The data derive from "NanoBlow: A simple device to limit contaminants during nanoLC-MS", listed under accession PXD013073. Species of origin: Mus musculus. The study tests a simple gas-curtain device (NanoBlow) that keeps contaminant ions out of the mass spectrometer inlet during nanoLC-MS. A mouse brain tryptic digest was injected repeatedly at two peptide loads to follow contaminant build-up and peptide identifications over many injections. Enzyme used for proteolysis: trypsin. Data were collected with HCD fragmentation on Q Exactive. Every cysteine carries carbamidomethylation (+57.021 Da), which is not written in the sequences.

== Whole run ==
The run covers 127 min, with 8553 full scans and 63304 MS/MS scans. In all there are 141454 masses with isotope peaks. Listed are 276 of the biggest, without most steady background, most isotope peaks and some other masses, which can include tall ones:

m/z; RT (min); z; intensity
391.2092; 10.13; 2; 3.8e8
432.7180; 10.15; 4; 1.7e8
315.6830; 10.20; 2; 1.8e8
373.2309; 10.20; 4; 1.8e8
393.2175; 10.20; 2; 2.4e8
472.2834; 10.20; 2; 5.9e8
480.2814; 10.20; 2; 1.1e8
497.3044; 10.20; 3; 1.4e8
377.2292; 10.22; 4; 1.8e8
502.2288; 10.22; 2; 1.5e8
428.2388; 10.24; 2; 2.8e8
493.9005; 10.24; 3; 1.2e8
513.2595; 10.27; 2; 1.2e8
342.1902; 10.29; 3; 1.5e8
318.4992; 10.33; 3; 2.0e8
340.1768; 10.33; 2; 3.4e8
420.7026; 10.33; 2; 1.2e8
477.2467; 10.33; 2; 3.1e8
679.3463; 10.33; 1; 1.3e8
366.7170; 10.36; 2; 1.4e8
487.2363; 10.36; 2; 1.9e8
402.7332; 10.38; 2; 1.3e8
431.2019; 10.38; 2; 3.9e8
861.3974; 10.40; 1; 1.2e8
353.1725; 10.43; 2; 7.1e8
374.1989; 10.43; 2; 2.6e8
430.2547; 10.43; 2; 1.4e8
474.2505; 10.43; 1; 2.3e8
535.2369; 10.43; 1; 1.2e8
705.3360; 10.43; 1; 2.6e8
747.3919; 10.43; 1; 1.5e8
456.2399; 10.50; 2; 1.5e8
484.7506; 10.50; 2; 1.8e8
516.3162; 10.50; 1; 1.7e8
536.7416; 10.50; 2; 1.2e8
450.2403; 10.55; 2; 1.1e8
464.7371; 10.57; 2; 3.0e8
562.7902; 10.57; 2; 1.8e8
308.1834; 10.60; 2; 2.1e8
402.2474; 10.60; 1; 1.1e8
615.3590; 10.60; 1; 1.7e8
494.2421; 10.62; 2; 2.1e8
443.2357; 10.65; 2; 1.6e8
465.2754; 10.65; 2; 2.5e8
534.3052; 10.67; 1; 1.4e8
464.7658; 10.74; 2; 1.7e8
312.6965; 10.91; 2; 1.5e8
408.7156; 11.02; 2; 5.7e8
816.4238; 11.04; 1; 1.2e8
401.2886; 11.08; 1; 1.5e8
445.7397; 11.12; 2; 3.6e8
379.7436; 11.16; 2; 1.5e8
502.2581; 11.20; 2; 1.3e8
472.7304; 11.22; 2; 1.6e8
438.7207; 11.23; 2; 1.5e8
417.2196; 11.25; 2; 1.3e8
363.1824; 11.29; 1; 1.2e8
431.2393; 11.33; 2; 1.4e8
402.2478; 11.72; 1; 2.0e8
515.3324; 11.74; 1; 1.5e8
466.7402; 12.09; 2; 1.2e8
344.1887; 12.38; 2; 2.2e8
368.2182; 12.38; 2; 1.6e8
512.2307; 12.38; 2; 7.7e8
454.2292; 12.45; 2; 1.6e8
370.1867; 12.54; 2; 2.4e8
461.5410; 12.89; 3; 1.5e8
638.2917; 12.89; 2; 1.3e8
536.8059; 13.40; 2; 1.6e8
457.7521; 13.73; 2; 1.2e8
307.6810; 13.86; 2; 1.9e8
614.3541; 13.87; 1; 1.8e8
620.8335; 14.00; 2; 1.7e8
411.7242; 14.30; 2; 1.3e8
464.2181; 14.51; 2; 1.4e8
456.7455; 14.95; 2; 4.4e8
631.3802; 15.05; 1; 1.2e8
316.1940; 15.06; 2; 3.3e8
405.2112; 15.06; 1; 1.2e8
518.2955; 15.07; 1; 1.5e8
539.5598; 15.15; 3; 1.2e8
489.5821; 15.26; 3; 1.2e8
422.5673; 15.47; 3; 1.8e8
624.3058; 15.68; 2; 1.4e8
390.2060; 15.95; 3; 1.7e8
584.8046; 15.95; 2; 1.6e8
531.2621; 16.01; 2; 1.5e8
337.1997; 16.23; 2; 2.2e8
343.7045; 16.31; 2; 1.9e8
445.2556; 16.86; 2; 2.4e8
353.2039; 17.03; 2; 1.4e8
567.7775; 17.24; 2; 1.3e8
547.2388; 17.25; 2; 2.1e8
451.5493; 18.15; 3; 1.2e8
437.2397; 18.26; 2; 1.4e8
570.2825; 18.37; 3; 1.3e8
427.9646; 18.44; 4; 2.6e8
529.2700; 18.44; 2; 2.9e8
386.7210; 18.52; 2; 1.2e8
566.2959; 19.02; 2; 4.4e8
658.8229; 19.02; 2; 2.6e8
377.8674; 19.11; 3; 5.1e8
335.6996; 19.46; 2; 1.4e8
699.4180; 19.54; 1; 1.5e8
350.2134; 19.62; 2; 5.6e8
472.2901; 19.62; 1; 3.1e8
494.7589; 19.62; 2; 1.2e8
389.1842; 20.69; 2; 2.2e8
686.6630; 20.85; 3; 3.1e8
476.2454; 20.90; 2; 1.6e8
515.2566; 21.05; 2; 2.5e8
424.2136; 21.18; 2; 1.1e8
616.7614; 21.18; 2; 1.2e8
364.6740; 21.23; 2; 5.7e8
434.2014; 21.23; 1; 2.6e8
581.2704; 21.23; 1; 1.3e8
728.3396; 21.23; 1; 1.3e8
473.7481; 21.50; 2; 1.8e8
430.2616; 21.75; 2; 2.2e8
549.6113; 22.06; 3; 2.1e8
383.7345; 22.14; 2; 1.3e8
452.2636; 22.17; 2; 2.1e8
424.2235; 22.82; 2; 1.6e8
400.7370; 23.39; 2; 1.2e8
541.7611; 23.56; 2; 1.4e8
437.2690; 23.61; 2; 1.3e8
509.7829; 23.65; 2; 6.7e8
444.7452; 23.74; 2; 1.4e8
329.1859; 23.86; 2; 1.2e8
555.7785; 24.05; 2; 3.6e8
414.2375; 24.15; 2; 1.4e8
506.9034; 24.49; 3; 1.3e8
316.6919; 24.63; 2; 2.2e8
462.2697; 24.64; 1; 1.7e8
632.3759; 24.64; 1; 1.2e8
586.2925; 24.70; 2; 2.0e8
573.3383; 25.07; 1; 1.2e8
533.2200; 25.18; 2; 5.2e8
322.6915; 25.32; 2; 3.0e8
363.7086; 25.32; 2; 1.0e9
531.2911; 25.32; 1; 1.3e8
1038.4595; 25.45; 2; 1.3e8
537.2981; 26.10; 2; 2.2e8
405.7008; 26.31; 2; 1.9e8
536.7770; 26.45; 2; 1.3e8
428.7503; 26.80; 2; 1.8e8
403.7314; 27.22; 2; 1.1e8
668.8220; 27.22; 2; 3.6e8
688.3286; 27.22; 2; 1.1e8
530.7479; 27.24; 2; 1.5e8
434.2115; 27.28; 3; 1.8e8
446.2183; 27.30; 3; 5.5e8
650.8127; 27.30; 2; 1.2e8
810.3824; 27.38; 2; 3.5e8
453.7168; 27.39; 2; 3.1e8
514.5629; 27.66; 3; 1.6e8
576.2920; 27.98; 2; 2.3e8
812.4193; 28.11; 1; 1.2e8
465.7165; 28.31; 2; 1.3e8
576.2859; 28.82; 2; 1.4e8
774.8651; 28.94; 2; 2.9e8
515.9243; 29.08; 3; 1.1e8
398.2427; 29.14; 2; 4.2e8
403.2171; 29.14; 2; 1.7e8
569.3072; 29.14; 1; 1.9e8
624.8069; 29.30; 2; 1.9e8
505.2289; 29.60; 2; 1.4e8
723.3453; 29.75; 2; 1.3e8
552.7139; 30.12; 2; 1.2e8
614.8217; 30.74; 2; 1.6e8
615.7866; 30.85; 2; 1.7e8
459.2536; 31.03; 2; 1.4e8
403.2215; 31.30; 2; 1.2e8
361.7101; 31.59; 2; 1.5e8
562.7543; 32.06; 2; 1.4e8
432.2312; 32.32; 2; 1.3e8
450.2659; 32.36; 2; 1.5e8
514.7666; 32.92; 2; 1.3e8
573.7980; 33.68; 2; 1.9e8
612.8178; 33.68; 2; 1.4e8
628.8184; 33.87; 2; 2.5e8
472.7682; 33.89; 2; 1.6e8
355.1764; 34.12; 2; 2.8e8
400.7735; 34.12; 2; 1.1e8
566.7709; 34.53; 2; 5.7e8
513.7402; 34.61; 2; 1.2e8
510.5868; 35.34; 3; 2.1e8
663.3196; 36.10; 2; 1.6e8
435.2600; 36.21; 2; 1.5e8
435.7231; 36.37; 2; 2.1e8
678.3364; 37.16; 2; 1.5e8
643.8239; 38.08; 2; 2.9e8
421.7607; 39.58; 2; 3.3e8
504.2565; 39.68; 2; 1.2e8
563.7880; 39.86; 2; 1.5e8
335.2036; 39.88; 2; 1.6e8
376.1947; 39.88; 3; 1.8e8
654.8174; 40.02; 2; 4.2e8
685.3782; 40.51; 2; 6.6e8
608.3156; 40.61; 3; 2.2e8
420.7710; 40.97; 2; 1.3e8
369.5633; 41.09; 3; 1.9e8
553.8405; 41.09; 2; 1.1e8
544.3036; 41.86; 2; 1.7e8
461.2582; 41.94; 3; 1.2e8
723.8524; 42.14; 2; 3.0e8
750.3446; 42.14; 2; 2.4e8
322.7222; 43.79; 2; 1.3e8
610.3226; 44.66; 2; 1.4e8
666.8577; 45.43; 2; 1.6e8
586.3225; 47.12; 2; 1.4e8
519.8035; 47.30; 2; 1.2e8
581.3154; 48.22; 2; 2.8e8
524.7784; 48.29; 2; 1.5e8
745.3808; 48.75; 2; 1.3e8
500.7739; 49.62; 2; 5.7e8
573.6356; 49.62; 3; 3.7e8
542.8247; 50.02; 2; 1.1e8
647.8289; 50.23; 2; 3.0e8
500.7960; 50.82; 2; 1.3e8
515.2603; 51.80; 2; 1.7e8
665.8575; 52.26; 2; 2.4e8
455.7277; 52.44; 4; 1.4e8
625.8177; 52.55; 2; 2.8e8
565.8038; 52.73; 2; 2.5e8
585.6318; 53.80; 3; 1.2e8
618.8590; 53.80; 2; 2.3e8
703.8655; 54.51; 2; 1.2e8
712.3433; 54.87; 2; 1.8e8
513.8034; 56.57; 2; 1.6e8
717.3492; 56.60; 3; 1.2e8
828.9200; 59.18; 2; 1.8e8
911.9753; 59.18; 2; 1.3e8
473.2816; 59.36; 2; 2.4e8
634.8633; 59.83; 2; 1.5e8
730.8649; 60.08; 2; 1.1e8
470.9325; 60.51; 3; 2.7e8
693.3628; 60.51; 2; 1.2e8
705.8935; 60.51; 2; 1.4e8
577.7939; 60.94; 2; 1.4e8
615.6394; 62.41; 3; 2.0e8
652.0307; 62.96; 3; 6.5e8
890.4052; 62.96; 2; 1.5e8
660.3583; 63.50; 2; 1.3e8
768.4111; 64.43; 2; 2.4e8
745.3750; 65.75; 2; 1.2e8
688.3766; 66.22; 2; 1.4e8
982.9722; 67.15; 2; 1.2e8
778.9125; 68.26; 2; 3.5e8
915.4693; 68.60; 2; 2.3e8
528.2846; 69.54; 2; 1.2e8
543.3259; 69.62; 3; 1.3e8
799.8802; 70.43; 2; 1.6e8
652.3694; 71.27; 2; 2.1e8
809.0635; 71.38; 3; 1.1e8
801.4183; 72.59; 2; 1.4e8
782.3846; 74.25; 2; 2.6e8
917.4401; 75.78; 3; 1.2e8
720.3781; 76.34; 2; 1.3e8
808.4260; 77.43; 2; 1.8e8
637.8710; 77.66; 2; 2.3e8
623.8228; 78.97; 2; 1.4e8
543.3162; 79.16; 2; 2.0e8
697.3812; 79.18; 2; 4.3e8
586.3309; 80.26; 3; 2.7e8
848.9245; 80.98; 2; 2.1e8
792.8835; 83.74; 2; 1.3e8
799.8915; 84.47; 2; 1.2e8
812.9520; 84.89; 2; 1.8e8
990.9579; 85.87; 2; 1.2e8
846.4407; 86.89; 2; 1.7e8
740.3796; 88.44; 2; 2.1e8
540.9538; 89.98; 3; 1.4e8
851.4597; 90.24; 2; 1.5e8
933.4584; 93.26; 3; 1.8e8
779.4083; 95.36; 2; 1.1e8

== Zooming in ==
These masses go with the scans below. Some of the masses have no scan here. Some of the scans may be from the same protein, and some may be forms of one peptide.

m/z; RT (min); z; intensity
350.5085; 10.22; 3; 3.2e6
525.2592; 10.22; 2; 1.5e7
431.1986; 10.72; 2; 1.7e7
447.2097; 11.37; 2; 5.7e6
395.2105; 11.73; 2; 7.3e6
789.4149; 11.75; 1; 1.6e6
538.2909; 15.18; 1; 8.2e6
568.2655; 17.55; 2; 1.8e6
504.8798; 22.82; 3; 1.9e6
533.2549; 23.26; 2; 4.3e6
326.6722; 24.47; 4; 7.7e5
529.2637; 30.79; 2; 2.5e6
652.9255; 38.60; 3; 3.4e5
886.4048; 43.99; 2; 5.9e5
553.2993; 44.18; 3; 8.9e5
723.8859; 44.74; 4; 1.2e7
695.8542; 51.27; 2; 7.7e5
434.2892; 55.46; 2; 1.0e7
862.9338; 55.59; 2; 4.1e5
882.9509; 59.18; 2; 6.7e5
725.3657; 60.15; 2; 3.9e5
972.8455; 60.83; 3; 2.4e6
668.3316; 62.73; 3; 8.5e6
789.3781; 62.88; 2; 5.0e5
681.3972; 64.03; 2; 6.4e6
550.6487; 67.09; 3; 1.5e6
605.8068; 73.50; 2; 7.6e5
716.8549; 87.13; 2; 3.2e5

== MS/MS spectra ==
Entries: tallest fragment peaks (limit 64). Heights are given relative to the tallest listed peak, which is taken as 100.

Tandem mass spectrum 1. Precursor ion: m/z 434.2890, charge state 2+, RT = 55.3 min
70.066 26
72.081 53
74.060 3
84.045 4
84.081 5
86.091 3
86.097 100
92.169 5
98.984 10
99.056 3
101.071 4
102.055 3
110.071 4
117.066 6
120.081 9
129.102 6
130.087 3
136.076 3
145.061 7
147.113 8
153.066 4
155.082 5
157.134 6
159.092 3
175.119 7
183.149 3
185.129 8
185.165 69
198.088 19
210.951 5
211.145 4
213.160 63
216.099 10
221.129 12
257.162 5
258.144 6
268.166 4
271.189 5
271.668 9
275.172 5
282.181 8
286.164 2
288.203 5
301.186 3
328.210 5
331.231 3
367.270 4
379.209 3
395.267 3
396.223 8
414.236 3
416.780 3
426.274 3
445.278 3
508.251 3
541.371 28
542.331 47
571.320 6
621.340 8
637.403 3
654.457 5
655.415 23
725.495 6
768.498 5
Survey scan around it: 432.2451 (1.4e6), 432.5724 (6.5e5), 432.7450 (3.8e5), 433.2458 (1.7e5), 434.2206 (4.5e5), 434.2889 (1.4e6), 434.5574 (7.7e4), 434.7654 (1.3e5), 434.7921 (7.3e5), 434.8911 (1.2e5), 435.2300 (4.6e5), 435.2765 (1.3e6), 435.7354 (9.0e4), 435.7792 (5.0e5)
Fragment annotation:
70.066: immonium P
72.081: immonium V
84.045: immonium Q-NH3
84.081: immonium K-NH3
86.097: immonium L/I
101.071: immonium Q
129.102: y1-H2O
130.087: y1-NH3
147.113: y1
155.082: internal-PG
183.149: internal-LP-CO
185.165: a2
211.145: internal-LP
213.160: b2
257.162: y2-H2O
258.144: y2-NH3
268.166: internal-LPG
271.668: y5^2+
275.172: y2
328.210: y6^2+
396.223: internal-PGLQ
445.278: y4
542.331: y5
655.415: y6
768.498: y7
Proposed sequence: VLLPGLQK [0.99]
Source protein: Fumarate hydratase, mitochondrial (Fh, P97807)
Probably mixed in: GSALPLAIK [z=2] - b2 145.061, b3 216.099, y5 541.371, y6 654.457, y7 725.495

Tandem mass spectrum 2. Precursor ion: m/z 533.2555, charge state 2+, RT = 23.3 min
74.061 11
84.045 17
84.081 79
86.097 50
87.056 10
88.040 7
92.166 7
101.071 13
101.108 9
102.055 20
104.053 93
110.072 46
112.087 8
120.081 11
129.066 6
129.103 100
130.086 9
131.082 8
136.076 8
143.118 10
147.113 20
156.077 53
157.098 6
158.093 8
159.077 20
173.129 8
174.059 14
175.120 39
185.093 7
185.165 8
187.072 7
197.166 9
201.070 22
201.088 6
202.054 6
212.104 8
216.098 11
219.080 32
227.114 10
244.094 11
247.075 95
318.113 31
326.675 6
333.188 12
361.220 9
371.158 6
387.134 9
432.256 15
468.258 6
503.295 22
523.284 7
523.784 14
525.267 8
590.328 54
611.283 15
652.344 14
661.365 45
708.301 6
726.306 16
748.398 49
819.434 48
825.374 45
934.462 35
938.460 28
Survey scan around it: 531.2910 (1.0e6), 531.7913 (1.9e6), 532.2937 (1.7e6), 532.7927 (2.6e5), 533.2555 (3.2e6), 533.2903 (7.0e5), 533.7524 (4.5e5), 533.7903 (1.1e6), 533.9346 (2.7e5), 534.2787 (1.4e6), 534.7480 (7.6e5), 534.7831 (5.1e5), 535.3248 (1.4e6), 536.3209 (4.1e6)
Fragment annotation:
88.040: immonium D
104.053: immonium M
112.087: immonium R-NH3
131.082: internal-AS-CO
158.093: y1-NH3
159.077: internal-AS
175.120: y1
187.072: internal-DA
219.080: a2
247.075: b2
318.113: b3
361.220: y3
387.134: b4-H2O
432.256: y4
503.295: y5
590.328: y6
661.365: y7
748.398: y8
819.434: y9
934.462: y10
Proposed sequence: MDASASAASVR [0.99]
Source protein: Aflatoxin B1 aldehyde reductase member 2 (Akr7a2, Q8CG76)
Probably mixed in: KLVDYDSAR [z=2] - y3 333.188, y5 611.283, y6 726.306, y7 825.374, y8 938.460

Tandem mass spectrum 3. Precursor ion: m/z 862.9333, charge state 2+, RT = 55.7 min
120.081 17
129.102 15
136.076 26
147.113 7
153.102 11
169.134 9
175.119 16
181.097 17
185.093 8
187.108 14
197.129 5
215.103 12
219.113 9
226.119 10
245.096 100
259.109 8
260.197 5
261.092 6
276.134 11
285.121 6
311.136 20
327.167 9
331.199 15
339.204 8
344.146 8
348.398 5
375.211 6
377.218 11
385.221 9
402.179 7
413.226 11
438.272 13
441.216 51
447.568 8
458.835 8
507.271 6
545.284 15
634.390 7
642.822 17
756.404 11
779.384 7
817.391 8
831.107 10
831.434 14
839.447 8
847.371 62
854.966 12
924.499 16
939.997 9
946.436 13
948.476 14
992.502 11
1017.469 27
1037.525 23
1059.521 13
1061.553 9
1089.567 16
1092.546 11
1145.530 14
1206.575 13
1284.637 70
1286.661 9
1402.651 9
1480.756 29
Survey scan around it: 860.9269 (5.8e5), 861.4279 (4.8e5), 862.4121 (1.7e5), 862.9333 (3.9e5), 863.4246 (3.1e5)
Fragment annotation:
129.102: y1-H2O
147.113: y1
181.097: b2-CH4SO
245.096: b2
339.204: internal-PQL
377.218: b4-CH4SO
413.226: a4
438.272: internal-VPQL
441.216: b4
634.390: internal-PVPQLV
642.822: y11^2+
847.371: y7
946.436: y8
1059.521: y9
1284.637: y11
1480.756: y13
Proposed sequence: PM[+15.9949]PVPQLVPETEDEK [0.85]
Source protein: Cytosolic acyl coenzyme A thioester hydrolase (Acot7, Q91V12)

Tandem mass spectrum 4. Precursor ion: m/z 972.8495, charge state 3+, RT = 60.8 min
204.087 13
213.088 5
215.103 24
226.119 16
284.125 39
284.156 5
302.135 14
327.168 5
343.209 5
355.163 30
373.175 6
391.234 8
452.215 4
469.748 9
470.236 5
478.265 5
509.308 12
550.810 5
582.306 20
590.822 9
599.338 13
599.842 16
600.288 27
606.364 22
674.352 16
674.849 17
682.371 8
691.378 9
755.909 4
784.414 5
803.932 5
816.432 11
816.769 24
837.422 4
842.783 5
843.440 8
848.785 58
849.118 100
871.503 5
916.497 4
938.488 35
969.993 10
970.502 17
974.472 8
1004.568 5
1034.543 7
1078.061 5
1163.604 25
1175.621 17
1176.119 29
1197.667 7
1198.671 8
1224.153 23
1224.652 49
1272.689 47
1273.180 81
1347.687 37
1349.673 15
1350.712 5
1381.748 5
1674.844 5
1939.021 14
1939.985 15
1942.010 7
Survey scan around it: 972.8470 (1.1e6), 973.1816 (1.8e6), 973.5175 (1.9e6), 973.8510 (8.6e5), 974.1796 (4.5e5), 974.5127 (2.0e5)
Fragment annotation:
215.103: b2
284.125: b3-H2O
302.135: b3
327.168: internal-PTQ
343.209: y3
355.163: b4-H2O
373.175: b4
391.234: internal-PPPV
452.215: b5-H2O
469.748: y8^2+
478.265: internal-PPPVS
509.308: internal-PPVSK
582.306: y10^2+
600.288: y5
606.364: internal-PPPVSK
674.352: y12^2+
674.849: y12^2+ M+1
837.422: y15^2+
938.488: y8
969.993: y18^2+
970.502: y18^2+ M+1
1163.604: y10
1175.621: y22^2+
1176.119: y22^2+ M+1
1224.153: y23^2+
1224.652: y23^2+ M+1
1272.689: y24^2+
1347.687: y12
1939.021: y18
Proposed sequence: DVSAPPPVSKPPAPTQPSPQPQIPCPAR [0.90]
Source protein: Pyruvate dehydrogenase protein X component, mitochondrial (Pdhx, Q8BKZ9)

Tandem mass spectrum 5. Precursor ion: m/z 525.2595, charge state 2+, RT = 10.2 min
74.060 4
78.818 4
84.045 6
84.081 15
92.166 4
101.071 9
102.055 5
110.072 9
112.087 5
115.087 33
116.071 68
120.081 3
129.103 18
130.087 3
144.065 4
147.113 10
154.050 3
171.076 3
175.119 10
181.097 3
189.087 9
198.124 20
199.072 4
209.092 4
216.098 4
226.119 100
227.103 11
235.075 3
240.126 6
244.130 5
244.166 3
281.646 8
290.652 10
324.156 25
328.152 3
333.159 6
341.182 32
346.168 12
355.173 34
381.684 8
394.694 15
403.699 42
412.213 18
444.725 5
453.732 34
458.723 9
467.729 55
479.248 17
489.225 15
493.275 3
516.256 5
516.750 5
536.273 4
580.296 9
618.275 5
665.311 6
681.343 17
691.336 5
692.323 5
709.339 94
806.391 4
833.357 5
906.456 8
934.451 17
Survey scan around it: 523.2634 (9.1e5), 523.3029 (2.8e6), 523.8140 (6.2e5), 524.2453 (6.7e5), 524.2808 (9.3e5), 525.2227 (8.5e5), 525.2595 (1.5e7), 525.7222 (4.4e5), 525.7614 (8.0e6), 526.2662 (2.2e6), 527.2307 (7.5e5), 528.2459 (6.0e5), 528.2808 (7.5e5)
Fragment annotation:
74.060: immonium T
84.045: immonium E-H2O
101.071: immonium Q
102.055: immonium E
110.072: immonium H
112.087: immonium R-NH3
116.071: y1
226.119: y2-H2O
227.103: y2-NH3
240.126: b4^2+
244.130: y2
281.646: b5-H2O^2+
290.652: b5^2+
324.156: y3-NH3
328.152: internal-TEP
341.182: y3
346.168: b6-H2O^2+
355.173: b6^2+
394.694: b7-H2O^2+
403.699: b7^2+
458.723: b8-H2O^2+
467.729: b8^2+
479.248: b4
516.256: prec-H2O^2+
516.750: prec-NH3^2+
580.296: b5
681.343: a6
709.339: b6
806.391: b7
906.456: a8
934.451: b8
Proposed sequence: RQGHTEPQP [0.99]
Source protein: Cytosolic acyl coenzyme A thioester hydrolase (Acot7, Q91V12)

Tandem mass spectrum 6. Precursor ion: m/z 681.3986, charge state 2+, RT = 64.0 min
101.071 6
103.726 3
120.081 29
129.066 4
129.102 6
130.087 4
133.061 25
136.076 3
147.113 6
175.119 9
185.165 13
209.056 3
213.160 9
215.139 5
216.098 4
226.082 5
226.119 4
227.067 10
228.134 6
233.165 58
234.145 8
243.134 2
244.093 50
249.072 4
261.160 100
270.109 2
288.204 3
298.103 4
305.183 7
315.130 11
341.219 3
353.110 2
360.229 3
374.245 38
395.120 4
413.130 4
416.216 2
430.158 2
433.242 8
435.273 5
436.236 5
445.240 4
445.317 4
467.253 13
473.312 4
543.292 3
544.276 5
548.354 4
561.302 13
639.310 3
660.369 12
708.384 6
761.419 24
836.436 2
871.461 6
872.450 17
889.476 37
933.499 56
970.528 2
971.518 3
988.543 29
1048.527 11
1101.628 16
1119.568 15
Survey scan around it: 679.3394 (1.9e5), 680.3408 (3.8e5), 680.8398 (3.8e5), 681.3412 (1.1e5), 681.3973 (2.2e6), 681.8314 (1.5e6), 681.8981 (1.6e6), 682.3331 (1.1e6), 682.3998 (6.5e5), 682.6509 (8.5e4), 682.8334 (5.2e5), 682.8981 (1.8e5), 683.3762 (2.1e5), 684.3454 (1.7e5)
Fragment annotation:
101.071: immonium Q
120.081: immonium F
129.102: y1-H2O
130.087: y1-NH3
147.113: y1
185.165: internal-LV-CO
213.160: internal-LV
228.134: internal-VQ
233.165: a2
234.145: y2
261.160: b2
305.183: y3
341.219: internal-LVQ
360.229: internal-FLV
374.245: b3
416.216: y4-NH3
433.242: y4
436.236: y8-H2O^2+
445.240: y8^2+
445.317: a4
473.312: b4
543.292: y5-H2O
544.276: y5-NH3
561.302: y5
660.369: y6
761.419: y7
871.461: y8-H2O
872.450: y8-NH3
889.476: y8
970.528: y9-H2O
971.518: y9-NH3
988.543: y9
1101.628: y10
Proposed sequence: LFLVQTVQQASK [0.99]
Source protein: Latexin (Lxn, P70202)
Probably mixed in: DQADPQCLFLR [z=2] - y1 175.119, b2 244.093, y2 288.204, b3 315.130, b4 430.158, y3 435.273, y4 548.354, y5 708.384, y7 933.499, y8 1048.527, y9 1119.568

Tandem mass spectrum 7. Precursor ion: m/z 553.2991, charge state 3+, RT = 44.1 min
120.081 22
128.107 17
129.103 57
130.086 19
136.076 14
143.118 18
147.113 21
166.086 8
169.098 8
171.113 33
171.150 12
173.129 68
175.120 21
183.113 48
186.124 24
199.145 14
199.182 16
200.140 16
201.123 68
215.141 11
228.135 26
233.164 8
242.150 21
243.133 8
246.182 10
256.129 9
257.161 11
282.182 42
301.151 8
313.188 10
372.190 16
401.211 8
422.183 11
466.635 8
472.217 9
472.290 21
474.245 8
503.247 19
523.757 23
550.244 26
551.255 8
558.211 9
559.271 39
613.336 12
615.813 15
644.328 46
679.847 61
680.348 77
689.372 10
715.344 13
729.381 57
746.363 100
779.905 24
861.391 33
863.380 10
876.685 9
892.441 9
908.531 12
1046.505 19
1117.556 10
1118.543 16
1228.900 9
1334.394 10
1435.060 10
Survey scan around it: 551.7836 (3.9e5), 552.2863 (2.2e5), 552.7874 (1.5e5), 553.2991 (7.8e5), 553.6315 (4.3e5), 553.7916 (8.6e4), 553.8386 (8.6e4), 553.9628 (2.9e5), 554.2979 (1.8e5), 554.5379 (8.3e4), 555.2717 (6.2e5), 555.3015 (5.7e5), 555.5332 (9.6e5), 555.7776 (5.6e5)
Fragment annotation:
143.118: internal-VA-CO
171.113: internal-VA
173.129: a2
175.120: y1
183.113: b2-H2O
186.124: internal-GK
200.140: internal-VQ-CO
201.123: b2
228.135: internal-VQ
242.150: internal-AGL
257.161: internal-AGK
282.182: b3-H2O
301.151: internal-GKD
313.188: internal-AGLA
372.190: internal-AGKD
422.183: y3
523.757: y9^2+
550.244: y4
559.271: y10^2+
615.813: y11^2+
644.328: y12^2+
679.847: y13^2+
680.348: y13^2+ M+1
729.381: y14^2+
746.363: y6
779.905: y15^2+
861.391: y7
1046.505: y9
Proposed sequence: VTVAGLAGKDPVQCSR [0.99]
Source protein: Parkinson disease protein 7 homolog (Park7, Q99LX0)

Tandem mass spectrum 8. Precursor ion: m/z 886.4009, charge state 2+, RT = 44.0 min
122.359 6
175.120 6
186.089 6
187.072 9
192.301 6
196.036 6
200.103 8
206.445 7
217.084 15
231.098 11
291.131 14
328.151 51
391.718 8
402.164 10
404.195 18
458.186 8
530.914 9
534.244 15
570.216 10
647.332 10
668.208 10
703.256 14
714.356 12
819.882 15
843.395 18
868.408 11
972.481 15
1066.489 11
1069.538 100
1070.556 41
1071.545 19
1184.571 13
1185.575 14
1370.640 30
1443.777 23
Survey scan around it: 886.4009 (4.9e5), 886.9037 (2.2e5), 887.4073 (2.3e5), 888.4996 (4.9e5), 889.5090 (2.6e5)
Fragment annotation:
186.089: internal-GQ
187.072: internal-GE
217.084: b2
402.164: b4
534.244: y4
570.216: b6-H2O
647.332: y5
703.256: b7
972.481: y8
1069.538: y9
1184.571: y10
1185.575: y10 M+1
1370.640: y12
Proposed sequence: TDGQGEDPPEVLEEEK [0.90]
Source protein: Immunity-related GTPase family Q protein (Irgq, Q8VIM9)

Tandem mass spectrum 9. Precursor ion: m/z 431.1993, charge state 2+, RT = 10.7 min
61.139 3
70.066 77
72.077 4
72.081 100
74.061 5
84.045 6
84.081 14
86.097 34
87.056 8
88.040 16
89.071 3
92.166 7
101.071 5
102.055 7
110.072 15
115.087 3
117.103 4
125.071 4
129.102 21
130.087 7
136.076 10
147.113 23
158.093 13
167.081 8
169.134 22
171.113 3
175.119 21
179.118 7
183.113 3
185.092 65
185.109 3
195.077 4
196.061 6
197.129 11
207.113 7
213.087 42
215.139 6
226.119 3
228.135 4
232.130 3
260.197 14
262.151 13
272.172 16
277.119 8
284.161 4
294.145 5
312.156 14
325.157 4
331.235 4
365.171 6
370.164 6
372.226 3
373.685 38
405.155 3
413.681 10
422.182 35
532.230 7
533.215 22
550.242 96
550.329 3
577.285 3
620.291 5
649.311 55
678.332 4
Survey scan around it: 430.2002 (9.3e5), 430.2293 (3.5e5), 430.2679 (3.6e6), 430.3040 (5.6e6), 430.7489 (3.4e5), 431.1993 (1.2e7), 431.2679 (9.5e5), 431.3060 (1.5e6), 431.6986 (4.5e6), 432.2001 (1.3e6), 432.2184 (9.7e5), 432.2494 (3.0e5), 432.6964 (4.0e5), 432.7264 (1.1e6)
Relative to scan 7, this peptide measures about 796.49 Da lighter. Shared peaks include that scan's y1, y3 and y4.
Fragment annotation:
70.066: immonium P
72.081: immonium V
84.045: immonium Q-NH3
88.040: a1
101.071: immonium Q
158.093: y1-NH3
169.134: internal-PV-CO
175.119: y1
185.092: a2
195.077: b2-H2O
197.129: internal-PV
213.087: b2
228.135: internal-VQ
262.151: y2
284.161: a3
294.145: b3-H2O
312.156: b3
325.157: y5^2+
365.171: y6-NH3^2+
373.685: y6^2+
405.155: y3-NH3
422.182: y3
532.230: y4-H2O
533.215: y4-NH3
550.242: y4
649.311: y5
Proposed sequence: DPVQCSR [0.99]
Source protein: Parkinson disease protein 7 homolog (Park7, Q99LX0)

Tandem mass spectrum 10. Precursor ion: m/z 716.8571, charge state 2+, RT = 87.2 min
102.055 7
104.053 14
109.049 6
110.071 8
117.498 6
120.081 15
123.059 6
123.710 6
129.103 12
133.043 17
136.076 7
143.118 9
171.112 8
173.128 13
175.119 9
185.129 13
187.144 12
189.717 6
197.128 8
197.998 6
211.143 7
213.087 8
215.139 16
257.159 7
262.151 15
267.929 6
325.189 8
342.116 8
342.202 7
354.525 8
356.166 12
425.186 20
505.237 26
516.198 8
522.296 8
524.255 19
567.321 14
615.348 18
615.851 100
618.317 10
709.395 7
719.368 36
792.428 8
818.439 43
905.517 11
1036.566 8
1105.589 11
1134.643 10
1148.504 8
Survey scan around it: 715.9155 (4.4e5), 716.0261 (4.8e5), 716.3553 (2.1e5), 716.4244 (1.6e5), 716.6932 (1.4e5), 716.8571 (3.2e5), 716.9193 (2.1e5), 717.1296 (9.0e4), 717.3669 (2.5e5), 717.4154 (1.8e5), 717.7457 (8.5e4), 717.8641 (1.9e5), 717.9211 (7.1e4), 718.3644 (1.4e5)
Fragment annotation:
102.055: immonium E
104.053: immonium M
133.043: immonium C(cam)
175.119: y1
197.128: a2
262.151: y2
356.166: b3
505.237: y5
516.198: b4
618.317: y6
719.368: y7
818.439: y8
Proposed sequence: [-17.0265]-QLMCVVTLGGESR [0.99]
Source protein: Intercellular adhesion molecule 5 (Icam5, Q60625)

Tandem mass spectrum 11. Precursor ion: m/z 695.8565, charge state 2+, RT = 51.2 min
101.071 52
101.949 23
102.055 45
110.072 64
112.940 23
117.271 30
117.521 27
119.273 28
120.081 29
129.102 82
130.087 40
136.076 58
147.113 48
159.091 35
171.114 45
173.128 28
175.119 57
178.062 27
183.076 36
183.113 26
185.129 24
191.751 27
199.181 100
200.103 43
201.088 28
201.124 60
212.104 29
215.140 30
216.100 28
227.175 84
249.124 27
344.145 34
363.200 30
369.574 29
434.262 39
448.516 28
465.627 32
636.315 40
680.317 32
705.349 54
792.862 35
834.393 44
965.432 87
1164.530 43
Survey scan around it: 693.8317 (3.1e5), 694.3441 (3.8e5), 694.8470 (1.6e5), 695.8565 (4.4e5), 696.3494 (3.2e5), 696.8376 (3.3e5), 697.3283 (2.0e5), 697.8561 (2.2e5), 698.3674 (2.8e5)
Fragment annotation:
101.071: immonium Q
102.055: immonium E
175.119: y1
199.181: a2
227.175: b2
363.200: y3
705.349: y6
834.393: y7
965.432: y8
1164.530: y10
Proposed sequence: LLAQMEINDSTR [0.99]
Source protein: Neurobeachin (Nbea, Q9EPN1)

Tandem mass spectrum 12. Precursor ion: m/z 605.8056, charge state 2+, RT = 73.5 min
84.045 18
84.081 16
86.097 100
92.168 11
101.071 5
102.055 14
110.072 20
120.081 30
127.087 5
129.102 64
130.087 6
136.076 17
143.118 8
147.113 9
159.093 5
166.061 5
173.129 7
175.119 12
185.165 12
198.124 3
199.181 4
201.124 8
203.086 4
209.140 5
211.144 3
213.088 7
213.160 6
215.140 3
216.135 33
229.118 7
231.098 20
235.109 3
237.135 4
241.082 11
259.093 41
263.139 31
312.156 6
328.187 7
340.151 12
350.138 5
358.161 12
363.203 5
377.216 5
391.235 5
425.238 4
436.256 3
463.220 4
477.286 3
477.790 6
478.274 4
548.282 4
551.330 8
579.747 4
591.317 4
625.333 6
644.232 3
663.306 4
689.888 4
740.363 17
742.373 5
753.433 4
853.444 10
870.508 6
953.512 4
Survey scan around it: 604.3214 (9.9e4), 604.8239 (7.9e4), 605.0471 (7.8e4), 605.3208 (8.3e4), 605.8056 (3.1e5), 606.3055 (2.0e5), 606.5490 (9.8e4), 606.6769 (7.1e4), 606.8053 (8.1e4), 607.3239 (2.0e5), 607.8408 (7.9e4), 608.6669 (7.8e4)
Fragment annotation:
84.045: immonium E-H2O
84.081: immonium K-NH3
86.097: immonium L/I
102.055: a1
120.081: immonium F
185.165: internal-VI-CO
198.124: internal-SK-H2O
201.124: internal-EV-CO
213.160: internal-VI
216.135: internal-SK
229.118: internal-EV
231.098: a2
235.109: internal-FS
241.082: b2-H2O
259.093: b2
263.139: y2
328.187: internal-VID
340.151: b3-H2O
350.138: internal-DFS
358.161: b3
363.203: internal-FSK
391.235: y3
463.220: internal-IDFS
625.333: y5
740.363: y6
853.444: y7
Proposed sequence: EEVIDFSKPF [0.99]
Source protein: Glutamate receptor 2 (Gria2, P23819) (or a close relative)

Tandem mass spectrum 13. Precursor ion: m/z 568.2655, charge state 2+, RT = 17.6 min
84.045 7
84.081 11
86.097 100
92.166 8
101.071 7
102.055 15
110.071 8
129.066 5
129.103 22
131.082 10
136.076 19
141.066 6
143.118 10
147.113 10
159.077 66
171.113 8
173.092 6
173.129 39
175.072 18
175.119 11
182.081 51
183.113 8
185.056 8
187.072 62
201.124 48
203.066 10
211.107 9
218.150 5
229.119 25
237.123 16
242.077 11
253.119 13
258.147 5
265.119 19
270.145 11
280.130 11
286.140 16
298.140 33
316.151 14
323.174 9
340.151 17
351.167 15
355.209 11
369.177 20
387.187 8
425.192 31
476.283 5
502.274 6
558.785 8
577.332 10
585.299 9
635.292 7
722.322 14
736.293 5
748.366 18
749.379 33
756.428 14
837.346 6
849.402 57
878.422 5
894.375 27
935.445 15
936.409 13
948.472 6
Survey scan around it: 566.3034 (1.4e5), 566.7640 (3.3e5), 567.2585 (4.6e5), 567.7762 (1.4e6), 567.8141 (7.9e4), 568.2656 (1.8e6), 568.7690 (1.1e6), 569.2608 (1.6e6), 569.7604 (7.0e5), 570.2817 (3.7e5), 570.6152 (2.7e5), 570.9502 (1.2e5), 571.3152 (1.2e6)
Fragment annotation:
86.097: immonium L/I
101.071: a2
129.066: b2
175.119: y1
635.292: y6
722.322: y7
837.346: y8
894.375: y9
Proposed sequence: AGIGDSGCTAAR [0.99]
Source protein: Immunity-related GTPase family Q protein (Irgq, Q8VIM9)
Probably mixed in: DAVTYTEHAK [z=2] - y1 147.113, b2 187.072, y2 218.150, b3 286.140, y3 355.209, b4 387.187, y5 585.299, y6 748.366, y8 948.472

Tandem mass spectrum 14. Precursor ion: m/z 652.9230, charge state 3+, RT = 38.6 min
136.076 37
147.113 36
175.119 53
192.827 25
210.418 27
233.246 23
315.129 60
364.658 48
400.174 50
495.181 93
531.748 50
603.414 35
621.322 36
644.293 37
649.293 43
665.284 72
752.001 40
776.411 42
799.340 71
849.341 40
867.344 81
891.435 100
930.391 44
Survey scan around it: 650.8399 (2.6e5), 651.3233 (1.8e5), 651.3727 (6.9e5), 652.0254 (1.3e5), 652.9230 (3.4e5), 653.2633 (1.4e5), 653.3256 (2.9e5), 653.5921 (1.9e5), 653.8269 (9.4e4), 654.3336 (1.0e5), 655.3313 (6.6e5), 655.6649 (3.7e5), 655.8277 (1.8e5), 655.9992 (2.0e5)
Fragment annotation:
175.119: y1
364.658: b6^2+
400.174: b7^2+
495.181: y3
665.284: y5
799.340: b7
849.341: y7-H2O
867.344: y7
930.391: b8
Proposed sequence: CTLTHDAMCSDGLCCR [0.90]
Source protein: Disintegrin and metalloproteinase domain-containing protein 11 (Adam11, Q9R1V4)

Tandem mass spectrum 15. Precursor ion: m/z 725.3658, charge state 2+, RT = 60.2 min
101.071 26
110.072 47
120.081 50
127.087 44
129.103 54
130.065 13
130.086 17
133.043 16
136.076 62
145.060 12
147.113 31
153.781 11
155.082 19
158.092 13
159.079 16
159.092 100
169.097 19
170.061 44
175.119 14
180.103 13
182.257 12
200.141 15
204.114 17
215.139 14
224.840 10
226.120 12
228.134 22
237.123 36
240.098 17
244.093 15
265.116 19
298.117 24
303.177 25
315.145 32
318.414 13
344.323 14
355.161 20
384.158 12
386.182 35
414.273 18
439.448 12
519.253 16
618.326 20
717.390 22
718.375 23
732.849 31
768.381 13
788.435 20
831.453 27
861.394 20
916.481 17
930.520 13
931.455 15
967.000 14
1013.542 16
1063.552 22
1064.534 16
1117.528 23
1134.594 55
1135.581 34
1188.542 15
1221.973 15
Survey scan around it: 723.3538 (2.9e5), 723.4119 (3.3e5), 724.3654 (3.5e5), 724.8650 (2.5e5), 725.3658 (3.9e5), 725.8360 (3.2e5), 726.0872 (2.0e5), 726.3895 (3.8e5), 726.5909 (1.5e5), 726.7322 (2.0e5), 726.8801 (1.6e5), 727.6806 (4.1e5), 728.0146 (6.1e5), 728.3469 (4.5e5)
Fragment annotation:
101.071: immonium Q
120.081: immonium F
158.092: y1-NH3
159.092: immonium W
175.119: y1
298.117: b2-NH3
303.177: y2
315.145: b2
386.182: b3
519.253: y4
618.326: y5
717.390: y6
788.435: y7
916.481: y8
1063.552: y9
1134.594: y10
Proposed sequence: WQAFQAVVSEQR picked at isotope +1 [0.90]
Source protein: Spectrin beta chain, erythrocytic (Sptb, P15508)

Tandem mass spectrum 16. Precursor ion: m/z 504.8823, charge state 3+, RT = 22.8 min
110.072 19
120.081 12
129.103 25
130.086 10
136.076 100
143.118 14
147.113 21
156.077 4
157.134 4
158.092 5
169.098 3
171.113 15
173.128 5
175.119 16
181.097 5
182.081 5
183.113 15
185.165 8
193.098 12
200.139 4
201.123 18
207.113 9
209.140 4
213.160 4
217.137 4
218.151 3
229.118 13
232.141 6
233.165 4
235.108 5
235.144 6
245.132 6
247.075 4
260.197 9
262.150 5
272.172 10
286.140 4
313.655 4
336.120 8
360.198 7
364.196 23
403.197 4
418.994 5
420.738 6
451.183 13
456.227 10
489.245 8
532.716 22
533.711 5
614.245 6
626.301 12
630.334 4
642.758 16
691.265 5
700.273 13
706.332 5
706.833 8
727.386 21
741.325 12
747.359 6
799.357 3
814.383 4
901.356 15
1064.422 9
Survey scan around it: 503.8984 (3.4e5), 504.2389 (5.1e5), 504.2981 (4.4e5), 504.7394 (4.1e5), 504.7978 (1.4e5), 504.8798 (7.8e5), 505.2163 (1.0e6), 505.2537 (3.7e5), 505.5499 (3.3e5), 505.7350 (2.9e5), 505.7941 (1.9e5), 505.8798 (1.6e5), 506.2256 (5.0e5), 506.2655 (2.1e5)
Fragment annotation:
110.072: immonium H
136.076: immonium Y
158.092: y1-NH3
175.119: y1
201.123: a2
229.118: b2
232.141: y2
286.140: b3
313.655: y5^2+
336.120: internal-DGY
360.198: y3
451.183: y7^2+
489.245: y4
532.716: y8^2+
614.245: y9^2+
626.301: y5
642.758: y10^2+
691.265: y11-H2O^2+
700.273: y11^2+
741.325: y6
901.356: y7
1064.422: y8
Proposed sequence: LDGYYCDHEQGR [0.99]
Source protein: Disintegrin and metalloproteinase domain-containing protein 11 (Adam11, Q9R1V4)

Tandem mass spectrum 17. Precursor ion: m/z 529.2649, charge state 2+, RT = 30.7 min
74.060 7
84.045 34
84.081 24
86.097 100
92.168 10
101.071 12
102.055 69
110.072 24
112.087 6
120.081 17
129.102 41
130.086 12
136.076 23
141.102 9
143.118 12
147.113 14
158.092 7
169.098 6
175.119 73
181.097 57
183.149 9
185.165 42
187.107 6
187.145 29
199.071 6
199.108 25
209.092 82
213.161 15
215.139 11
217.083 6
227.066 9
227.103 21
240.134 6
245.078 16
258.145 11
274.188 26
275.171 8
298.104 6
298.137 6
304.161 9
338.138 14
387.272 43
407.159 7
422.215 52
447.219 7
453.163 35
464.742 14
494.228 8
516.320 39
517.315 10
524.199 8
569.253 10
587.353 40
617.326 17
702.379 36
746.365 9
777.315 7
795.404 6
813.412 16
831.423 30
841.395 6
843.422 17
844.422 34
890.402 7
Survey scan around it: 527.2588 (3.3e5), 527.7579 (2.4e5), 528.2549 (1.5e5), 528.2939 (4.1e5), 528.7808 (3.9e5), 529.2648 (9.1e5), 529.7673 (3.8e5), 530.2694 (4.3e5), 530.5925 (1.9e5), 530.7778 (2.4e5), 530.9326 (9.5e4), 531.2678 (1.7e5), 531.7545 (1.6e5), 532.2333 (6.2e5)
Fragment annotation:
84.045: immonium E-H2O
86.097: immonium L/I
102.055: a1
112.087: immonium R-NH3
158.092: y1-NH3
175.119: y1
185.165: internal-LV-CO
199.108: a2
209.092: b2-H2O
213.161: internal-LV
217.083: internal-ED-CO
227.066: internal-ED-H2O
227.103: b2
245.078: internal-ED
274.188: y2
338.138: b3-H2O
387.272: y3
453.163: b4-H2O
464.742: y8^2+
516.320: y4
524.199: b5-H2O
587.353: y5
702.379: y6
813.412: y7-H2O
831.423: y7
Proposed sequence: EPEDAELVR [0.99]
Source protein: A-kinase anchor protein 7 isoform alpha (Akap7, O55074)

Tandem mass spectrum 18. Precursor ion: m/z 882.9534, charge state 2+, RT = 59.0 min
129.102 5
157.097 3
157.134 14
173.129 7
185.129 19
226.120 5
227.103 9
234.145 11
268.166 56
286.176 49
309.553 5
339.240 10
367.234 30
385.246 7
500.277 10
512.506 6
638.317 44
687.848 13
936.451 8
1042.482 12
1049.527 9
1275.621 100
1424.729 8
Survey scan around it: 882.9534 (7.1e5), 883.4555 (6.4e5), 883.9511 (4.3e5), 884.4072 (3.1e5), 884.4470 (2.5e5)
Fragment annotation:
129.102: y1-H2O
157.134: a2
185.129: b2
234.145: y2
268.166: b3-H2O
286.176: b3
367.234: b4-H2O
385.246: b4
500.277: b5
Proposed sequence: LATVDGDKVQLEDFSK [0.90]
Source protein: EF-hand calcium binding domain 3 (Efcab3, A0A1D5RLM8)

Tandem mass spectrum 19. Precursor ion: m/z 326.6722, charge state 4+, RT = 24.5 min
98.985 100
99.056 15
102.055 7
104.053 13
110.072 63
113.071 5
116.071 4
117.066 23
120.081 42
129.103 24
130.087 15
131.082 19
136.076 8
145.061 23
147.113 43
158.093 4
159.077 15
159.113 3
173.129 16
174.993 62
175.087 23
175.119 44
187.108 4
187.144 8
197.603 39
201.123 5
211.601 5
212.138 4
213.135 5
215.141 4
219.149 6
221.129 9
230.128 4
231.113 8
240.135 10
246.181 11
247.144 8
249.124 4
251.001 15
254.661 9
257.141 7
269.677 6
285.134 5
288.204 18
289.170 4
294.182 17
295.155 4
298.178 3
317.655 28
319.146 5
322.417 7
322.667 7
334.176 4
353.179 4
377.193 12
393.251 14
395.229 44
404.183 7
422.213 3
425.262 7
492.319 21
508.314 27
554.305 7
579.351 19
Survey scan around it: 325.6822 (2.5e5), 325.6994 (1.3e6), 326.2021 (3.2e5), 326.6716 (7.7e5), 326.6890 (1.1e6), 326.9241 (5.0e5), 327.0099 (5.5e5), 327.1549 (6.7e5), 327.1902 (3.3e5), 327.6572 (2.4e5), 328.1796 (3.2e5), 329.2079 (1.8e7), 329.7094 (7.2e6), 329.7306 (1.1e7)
Fragment annotation:
102.055: immonium E
110.072: immonium H
120.081: immonium F
158.093: y1-NH3
175.119: y1
211.601: b3^2+
213.135: y3^2+
257.141: a2
285.134: b2
288.204: y2
319.146: b5^2+
322.417: prec-NH3^4+
322.667: prec-NH3^4+ M+1
377.193: b9^3+
404.183: b3-H2O
425.262: y3
554.305: y4
Proposed sequence: HFHNTLEHLR [0.99]
Source protein: Vacuolar protein sorting-associated protein 35 (Vps35, Q9EQH3)

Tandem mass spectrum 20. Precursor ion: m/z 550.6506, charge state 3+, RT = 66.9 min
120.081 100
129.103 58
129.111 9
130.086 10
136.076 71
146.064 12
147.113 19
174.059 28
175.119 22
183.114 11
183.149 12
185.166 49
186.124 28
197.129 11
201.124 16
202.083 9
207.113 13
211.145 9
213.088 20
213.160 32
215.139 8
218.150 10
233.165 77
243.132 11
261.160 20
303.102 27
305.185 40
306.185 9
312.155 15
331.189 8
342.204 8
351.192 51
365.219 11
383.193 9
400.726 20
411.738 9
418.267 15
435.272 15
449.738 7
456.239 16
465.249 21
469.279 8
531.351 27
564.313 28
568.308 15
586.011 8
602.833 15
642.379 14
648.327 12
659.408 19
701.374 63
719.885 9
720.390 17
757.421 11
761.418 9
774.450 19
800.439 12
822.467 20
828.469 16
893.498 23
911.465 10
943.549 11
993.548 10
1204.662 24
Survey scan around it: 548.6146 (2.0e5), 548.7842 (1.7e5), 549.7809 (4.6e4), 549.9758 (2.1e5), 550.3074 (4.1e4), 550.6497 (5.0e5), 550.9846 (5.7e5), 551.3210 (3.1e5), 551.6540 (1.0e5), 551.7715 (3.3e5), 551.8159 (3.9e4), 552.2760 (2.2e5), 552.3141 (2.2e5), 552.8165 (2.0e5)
Fragment annotation:
120.081: immonium F
129.103: y1-H2O
130.086: y1-NH3
136.076: immonium Y
147.113: y1
186.124: internal-GK
201.124: y2-NH3
213.088: internal-PD
218.150: y2
233.165: a2
261.160: b2
305.185: y3
312.155: internal-PDV
383.193: internal-PDVA
411.738: y7^2+
418.267: y4
531.351: y5
602.833: y11^2+
642.379: y6-NH3
659.408: y6
757.421: b7
822.467: y7
828.469: b8
893.498: y8
1204.662: y11
Proposed sequence: FIGKPDVAYQLISAK [0.99]
Source protein: Synaptosomal-associated protein 47 (Snap47, Q8R570)

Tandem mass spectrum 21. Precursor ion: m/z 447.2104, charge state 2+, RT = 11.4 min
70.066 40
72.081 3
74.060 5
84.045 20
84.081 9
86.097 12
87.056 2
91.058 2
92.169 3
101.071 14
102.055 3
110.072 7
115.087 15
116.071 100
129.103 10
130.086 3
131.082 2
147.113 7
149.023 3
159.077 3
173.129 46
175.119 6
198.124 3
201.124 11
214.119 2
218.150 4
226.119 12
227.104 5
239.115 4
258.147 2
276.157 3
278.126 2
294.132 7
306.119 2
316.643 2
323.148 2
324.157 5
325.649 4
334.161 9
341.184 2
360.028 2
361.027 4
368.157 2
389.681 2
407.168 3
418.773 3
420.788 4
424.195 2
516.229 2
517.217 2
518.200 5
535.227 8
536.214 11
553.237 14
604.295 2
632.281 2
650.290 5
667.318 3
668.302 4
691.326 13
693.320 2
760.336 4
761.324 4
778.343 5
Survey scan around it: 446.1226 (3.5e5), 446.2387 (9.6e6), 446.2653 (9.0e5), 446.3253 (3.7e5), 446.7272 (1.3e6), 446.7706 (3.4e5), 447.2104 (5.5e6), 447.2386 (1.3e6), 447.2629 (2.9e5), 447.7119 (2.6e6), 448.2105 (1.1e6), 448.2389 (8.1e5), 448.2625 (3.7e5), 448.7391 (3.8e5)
Against scan 5, this peptide measures about 156.10 Da lighter. The peaks in common include scan 5's y1 and y3. Shifted by that mass, divided by the ion's charge: that scan's b4 to 323.148 (b3 here), b5 to 424.195 (b4 here), b6 to 553.237 (b5 here), b7 to 650.290 (b6 here), b7^2+ to 325.649 (b6^2+ here).
Fragment annotation:
70.066: immonium P
74.060: immonium T
84.045: immonium E-H2O
101.071: a1
102.055: immonium E
110.072: immonium H
116.071: y1
226.119: y2-H2O
227.104: y2-NH3
239.115: internal-HT
306.119: b3-NH3
316.643: b6-H2O^2+
323.148: b3
324.157: y3-NH3
325.649: b6^2+
341.184: y3
368.157: internal-HTE
389.681: b7^2+
407.168: b4-NH3
424.195: b4
535.227: b5-H2O
536.214: b5-NH3
553.237: b5
632.281: b6-H2O
650.290: b6
760.336: b7-H2O
761.324: b7-NH3
778.343: b7
Proposed sequence: QGHTEPQP [0.98]
Source protein: Cytosolic acyl coenzyme A thioester hydrolase (Acot7, Q91V12)

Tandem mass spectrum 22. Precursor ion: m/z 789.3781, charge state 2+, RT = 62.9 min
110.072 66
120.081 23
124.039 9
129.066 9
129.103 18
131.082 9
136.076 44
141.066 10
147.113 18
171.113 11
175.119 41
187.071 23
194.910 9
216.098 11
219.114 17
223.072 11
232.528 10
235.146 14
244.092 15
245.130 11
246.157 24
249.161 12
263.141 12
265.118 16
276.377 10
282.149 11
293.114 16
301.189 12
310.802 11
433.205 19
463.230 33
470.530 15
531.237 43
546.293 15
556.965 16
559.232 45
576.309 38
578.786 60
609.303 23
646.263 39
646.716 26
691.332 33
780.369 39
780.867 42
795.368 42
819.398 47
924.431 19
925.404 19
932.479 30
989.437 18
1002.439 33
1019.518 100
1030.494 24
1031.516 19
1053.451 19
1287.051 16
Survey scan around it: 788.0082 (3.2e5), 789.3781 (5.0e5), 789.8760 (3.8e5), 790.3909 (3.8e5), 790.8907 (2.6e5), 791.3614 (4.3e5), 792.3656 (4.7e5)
Fragment annotation:
110.072: immonium H
120.081: immonium F
136.076: immonium Y
175.119: y1
216.098: internal-QD-CO
244.092: internal-QD
463.230: y5
531.237: a4
559.232: b4
576.309: y6
578.786: y11^2+
646.263: b5
691.332: y7
780.369: prec-H2O^2+
780.867: prec-NH3^2+
819.398: y8
932.479: y9
1002.439: b8
1019.518: y10
Proposed sequence: [-17.0265]-QFYHSIQDLSGGSR [0.99]
Source protein: Serine/threonine-protein kinase A-Raf (Araf, P04627)

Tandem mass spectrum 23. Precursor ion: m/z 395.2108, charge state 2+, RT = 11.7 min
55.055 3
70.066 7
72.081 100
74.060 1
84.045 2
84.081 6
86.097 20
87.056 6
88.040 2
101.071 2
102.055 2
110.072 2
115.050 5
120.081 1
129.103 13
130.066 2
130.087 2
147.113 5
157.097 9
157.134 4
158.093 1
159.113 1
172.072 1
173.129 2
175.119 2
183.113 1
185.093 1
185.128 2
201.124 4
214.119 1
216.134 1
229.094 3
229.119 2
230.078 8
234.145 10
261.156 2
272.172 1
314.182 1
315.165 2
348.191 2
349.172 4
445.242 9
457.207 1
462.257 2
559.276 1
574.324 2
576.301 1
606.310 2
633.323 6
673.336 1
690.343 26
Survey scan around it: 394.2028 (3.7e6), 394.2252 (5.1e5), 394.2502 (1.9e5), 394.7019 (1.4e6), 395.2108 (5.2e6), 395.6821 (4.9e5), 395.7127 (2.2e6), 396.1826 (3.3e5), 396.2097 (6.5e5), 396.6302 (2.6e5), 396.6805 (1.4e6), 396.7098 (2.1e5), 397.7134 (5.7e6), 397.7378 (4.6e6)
Fragment annotation:
72.081: immonium V
84.081: immonium K-NH3
86.097: immonium L/I
87.056: immonium N
88.040: immonium D
115.050: internal-GG
129.103: a2
130.087: y1-NH3
147.113: y1
157.097: b2
172.072: internal-GN
201.124: internal-LD-CO
214.119: b3
216.134: y2-H2O
229.094: internal-GGN
229.119: internal-LD
234.145: y2
349.172: y3
462.257: y4
559.276: y5-NH3
576.301: y5
633.323: y6
690.343: y7
Proposed sequence: VGGNLDSK [0.99]
Source protein: Glutamate receptor 2 (Gria2, P23819) (or a close relative)

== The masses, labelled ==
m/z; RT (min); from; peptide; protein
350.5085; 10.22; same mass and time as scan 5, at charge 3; RQGHTEPQP; Acot7
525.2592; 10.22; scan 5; RQGHTEPQP; Acot7
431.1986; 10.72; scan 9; DPVQCSR; Park7
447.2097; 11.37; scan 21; QGHTEPQP; Acot7
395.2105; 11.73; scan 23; VGGNLDSK; Gria2 (or a close relative)
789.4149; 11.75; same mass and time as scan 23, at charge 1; VGGNLDSK; Gria2 (or a close relative)
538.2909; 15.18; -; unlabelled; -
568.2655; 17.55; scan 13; AGIGDSGCTAAR; Irgq
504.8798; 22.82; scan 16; LDGYYCDHEQGR; Adam11
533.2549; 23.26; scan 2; MDASASAASVR; Akr7a2
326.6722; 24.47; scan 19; HFHNTLEHLR; Vps35
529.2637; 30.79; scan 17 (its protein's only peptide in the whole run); EPEDAELVR; Akap7 (rests on one peptide)
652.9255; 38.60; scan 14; CTLTHDAMCSDGLCCR; Adam11
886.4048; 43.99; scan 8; TDGQGEDPPEVLEEEK; Irgq
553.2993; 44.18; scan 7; VTVAGLAGKDPVQCSR; Park7
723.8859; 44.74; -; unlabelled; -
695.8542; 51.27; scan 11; LLAQMEINDSTR; Nbea
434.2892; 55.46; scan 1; VLLPGLQK; Fh
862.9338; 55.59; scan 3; PM[+15.9949]PVPQLVPETEDEK; Acot7
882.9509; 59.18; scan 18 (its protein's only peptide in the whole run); LATVDGDKVQLEDFSK; Efcab3 (rests on one peptide)
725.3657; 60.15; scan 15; WQAFQAVVSEQR picked at isotope +1; Sptb
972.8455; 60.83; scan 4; DVSAPPPVSKPPAPTQPSPQPQIPCPAR; Pdhx
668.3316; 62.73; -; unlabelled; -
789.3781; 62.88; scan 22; [-17.0265]-QFYHSIQDLSGGSR; Araf
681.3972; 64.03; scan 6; LFLVQTVQQASK; Lxn
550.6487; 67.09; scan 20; FIGKPDVAYQLISAK; Snap47
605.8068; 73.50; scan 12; EEVIDFSKPF; Gria2 (or a close relative)
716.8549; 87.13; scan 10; [-17.0265]-QLMCVVTLGGESR; Icam5

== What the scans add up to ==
- Scans 3, 5 and 21: 3 peptides of Cytosolic acyl coenzyme A thioester hydrolase (Acot7, Q91V12). These scans cover residues 342-356 and 373-381 of its 381 residues.
- Scans 7 and 9: 2 peptides of Parkinson disease protein 7 homolog (Park7, Q99LX0). These scans cover residues 33-48 of its 189 residues.
- Scans 8 and 13: 2 peptides of Immunity-related GTPase family Q protein (Irgq, Q8VIM9). These scans cover residues 329-344 and 363-374 of its 583 residues.
- Scans 12 and 23: 2 peptides of Glutamate receptor 2 (Gria2, P23819). These scans cover residues 507-516 and 744-751 of its 883 residues. Each could also come from a close relative.
- Scans 14 and 16: 2 peptides of Disintegrin and metalloproteinase domain-containing protein 11 (Adam11, Q9R1V4). These scans cover residues 481-496 and 534-545 of its 773 residues.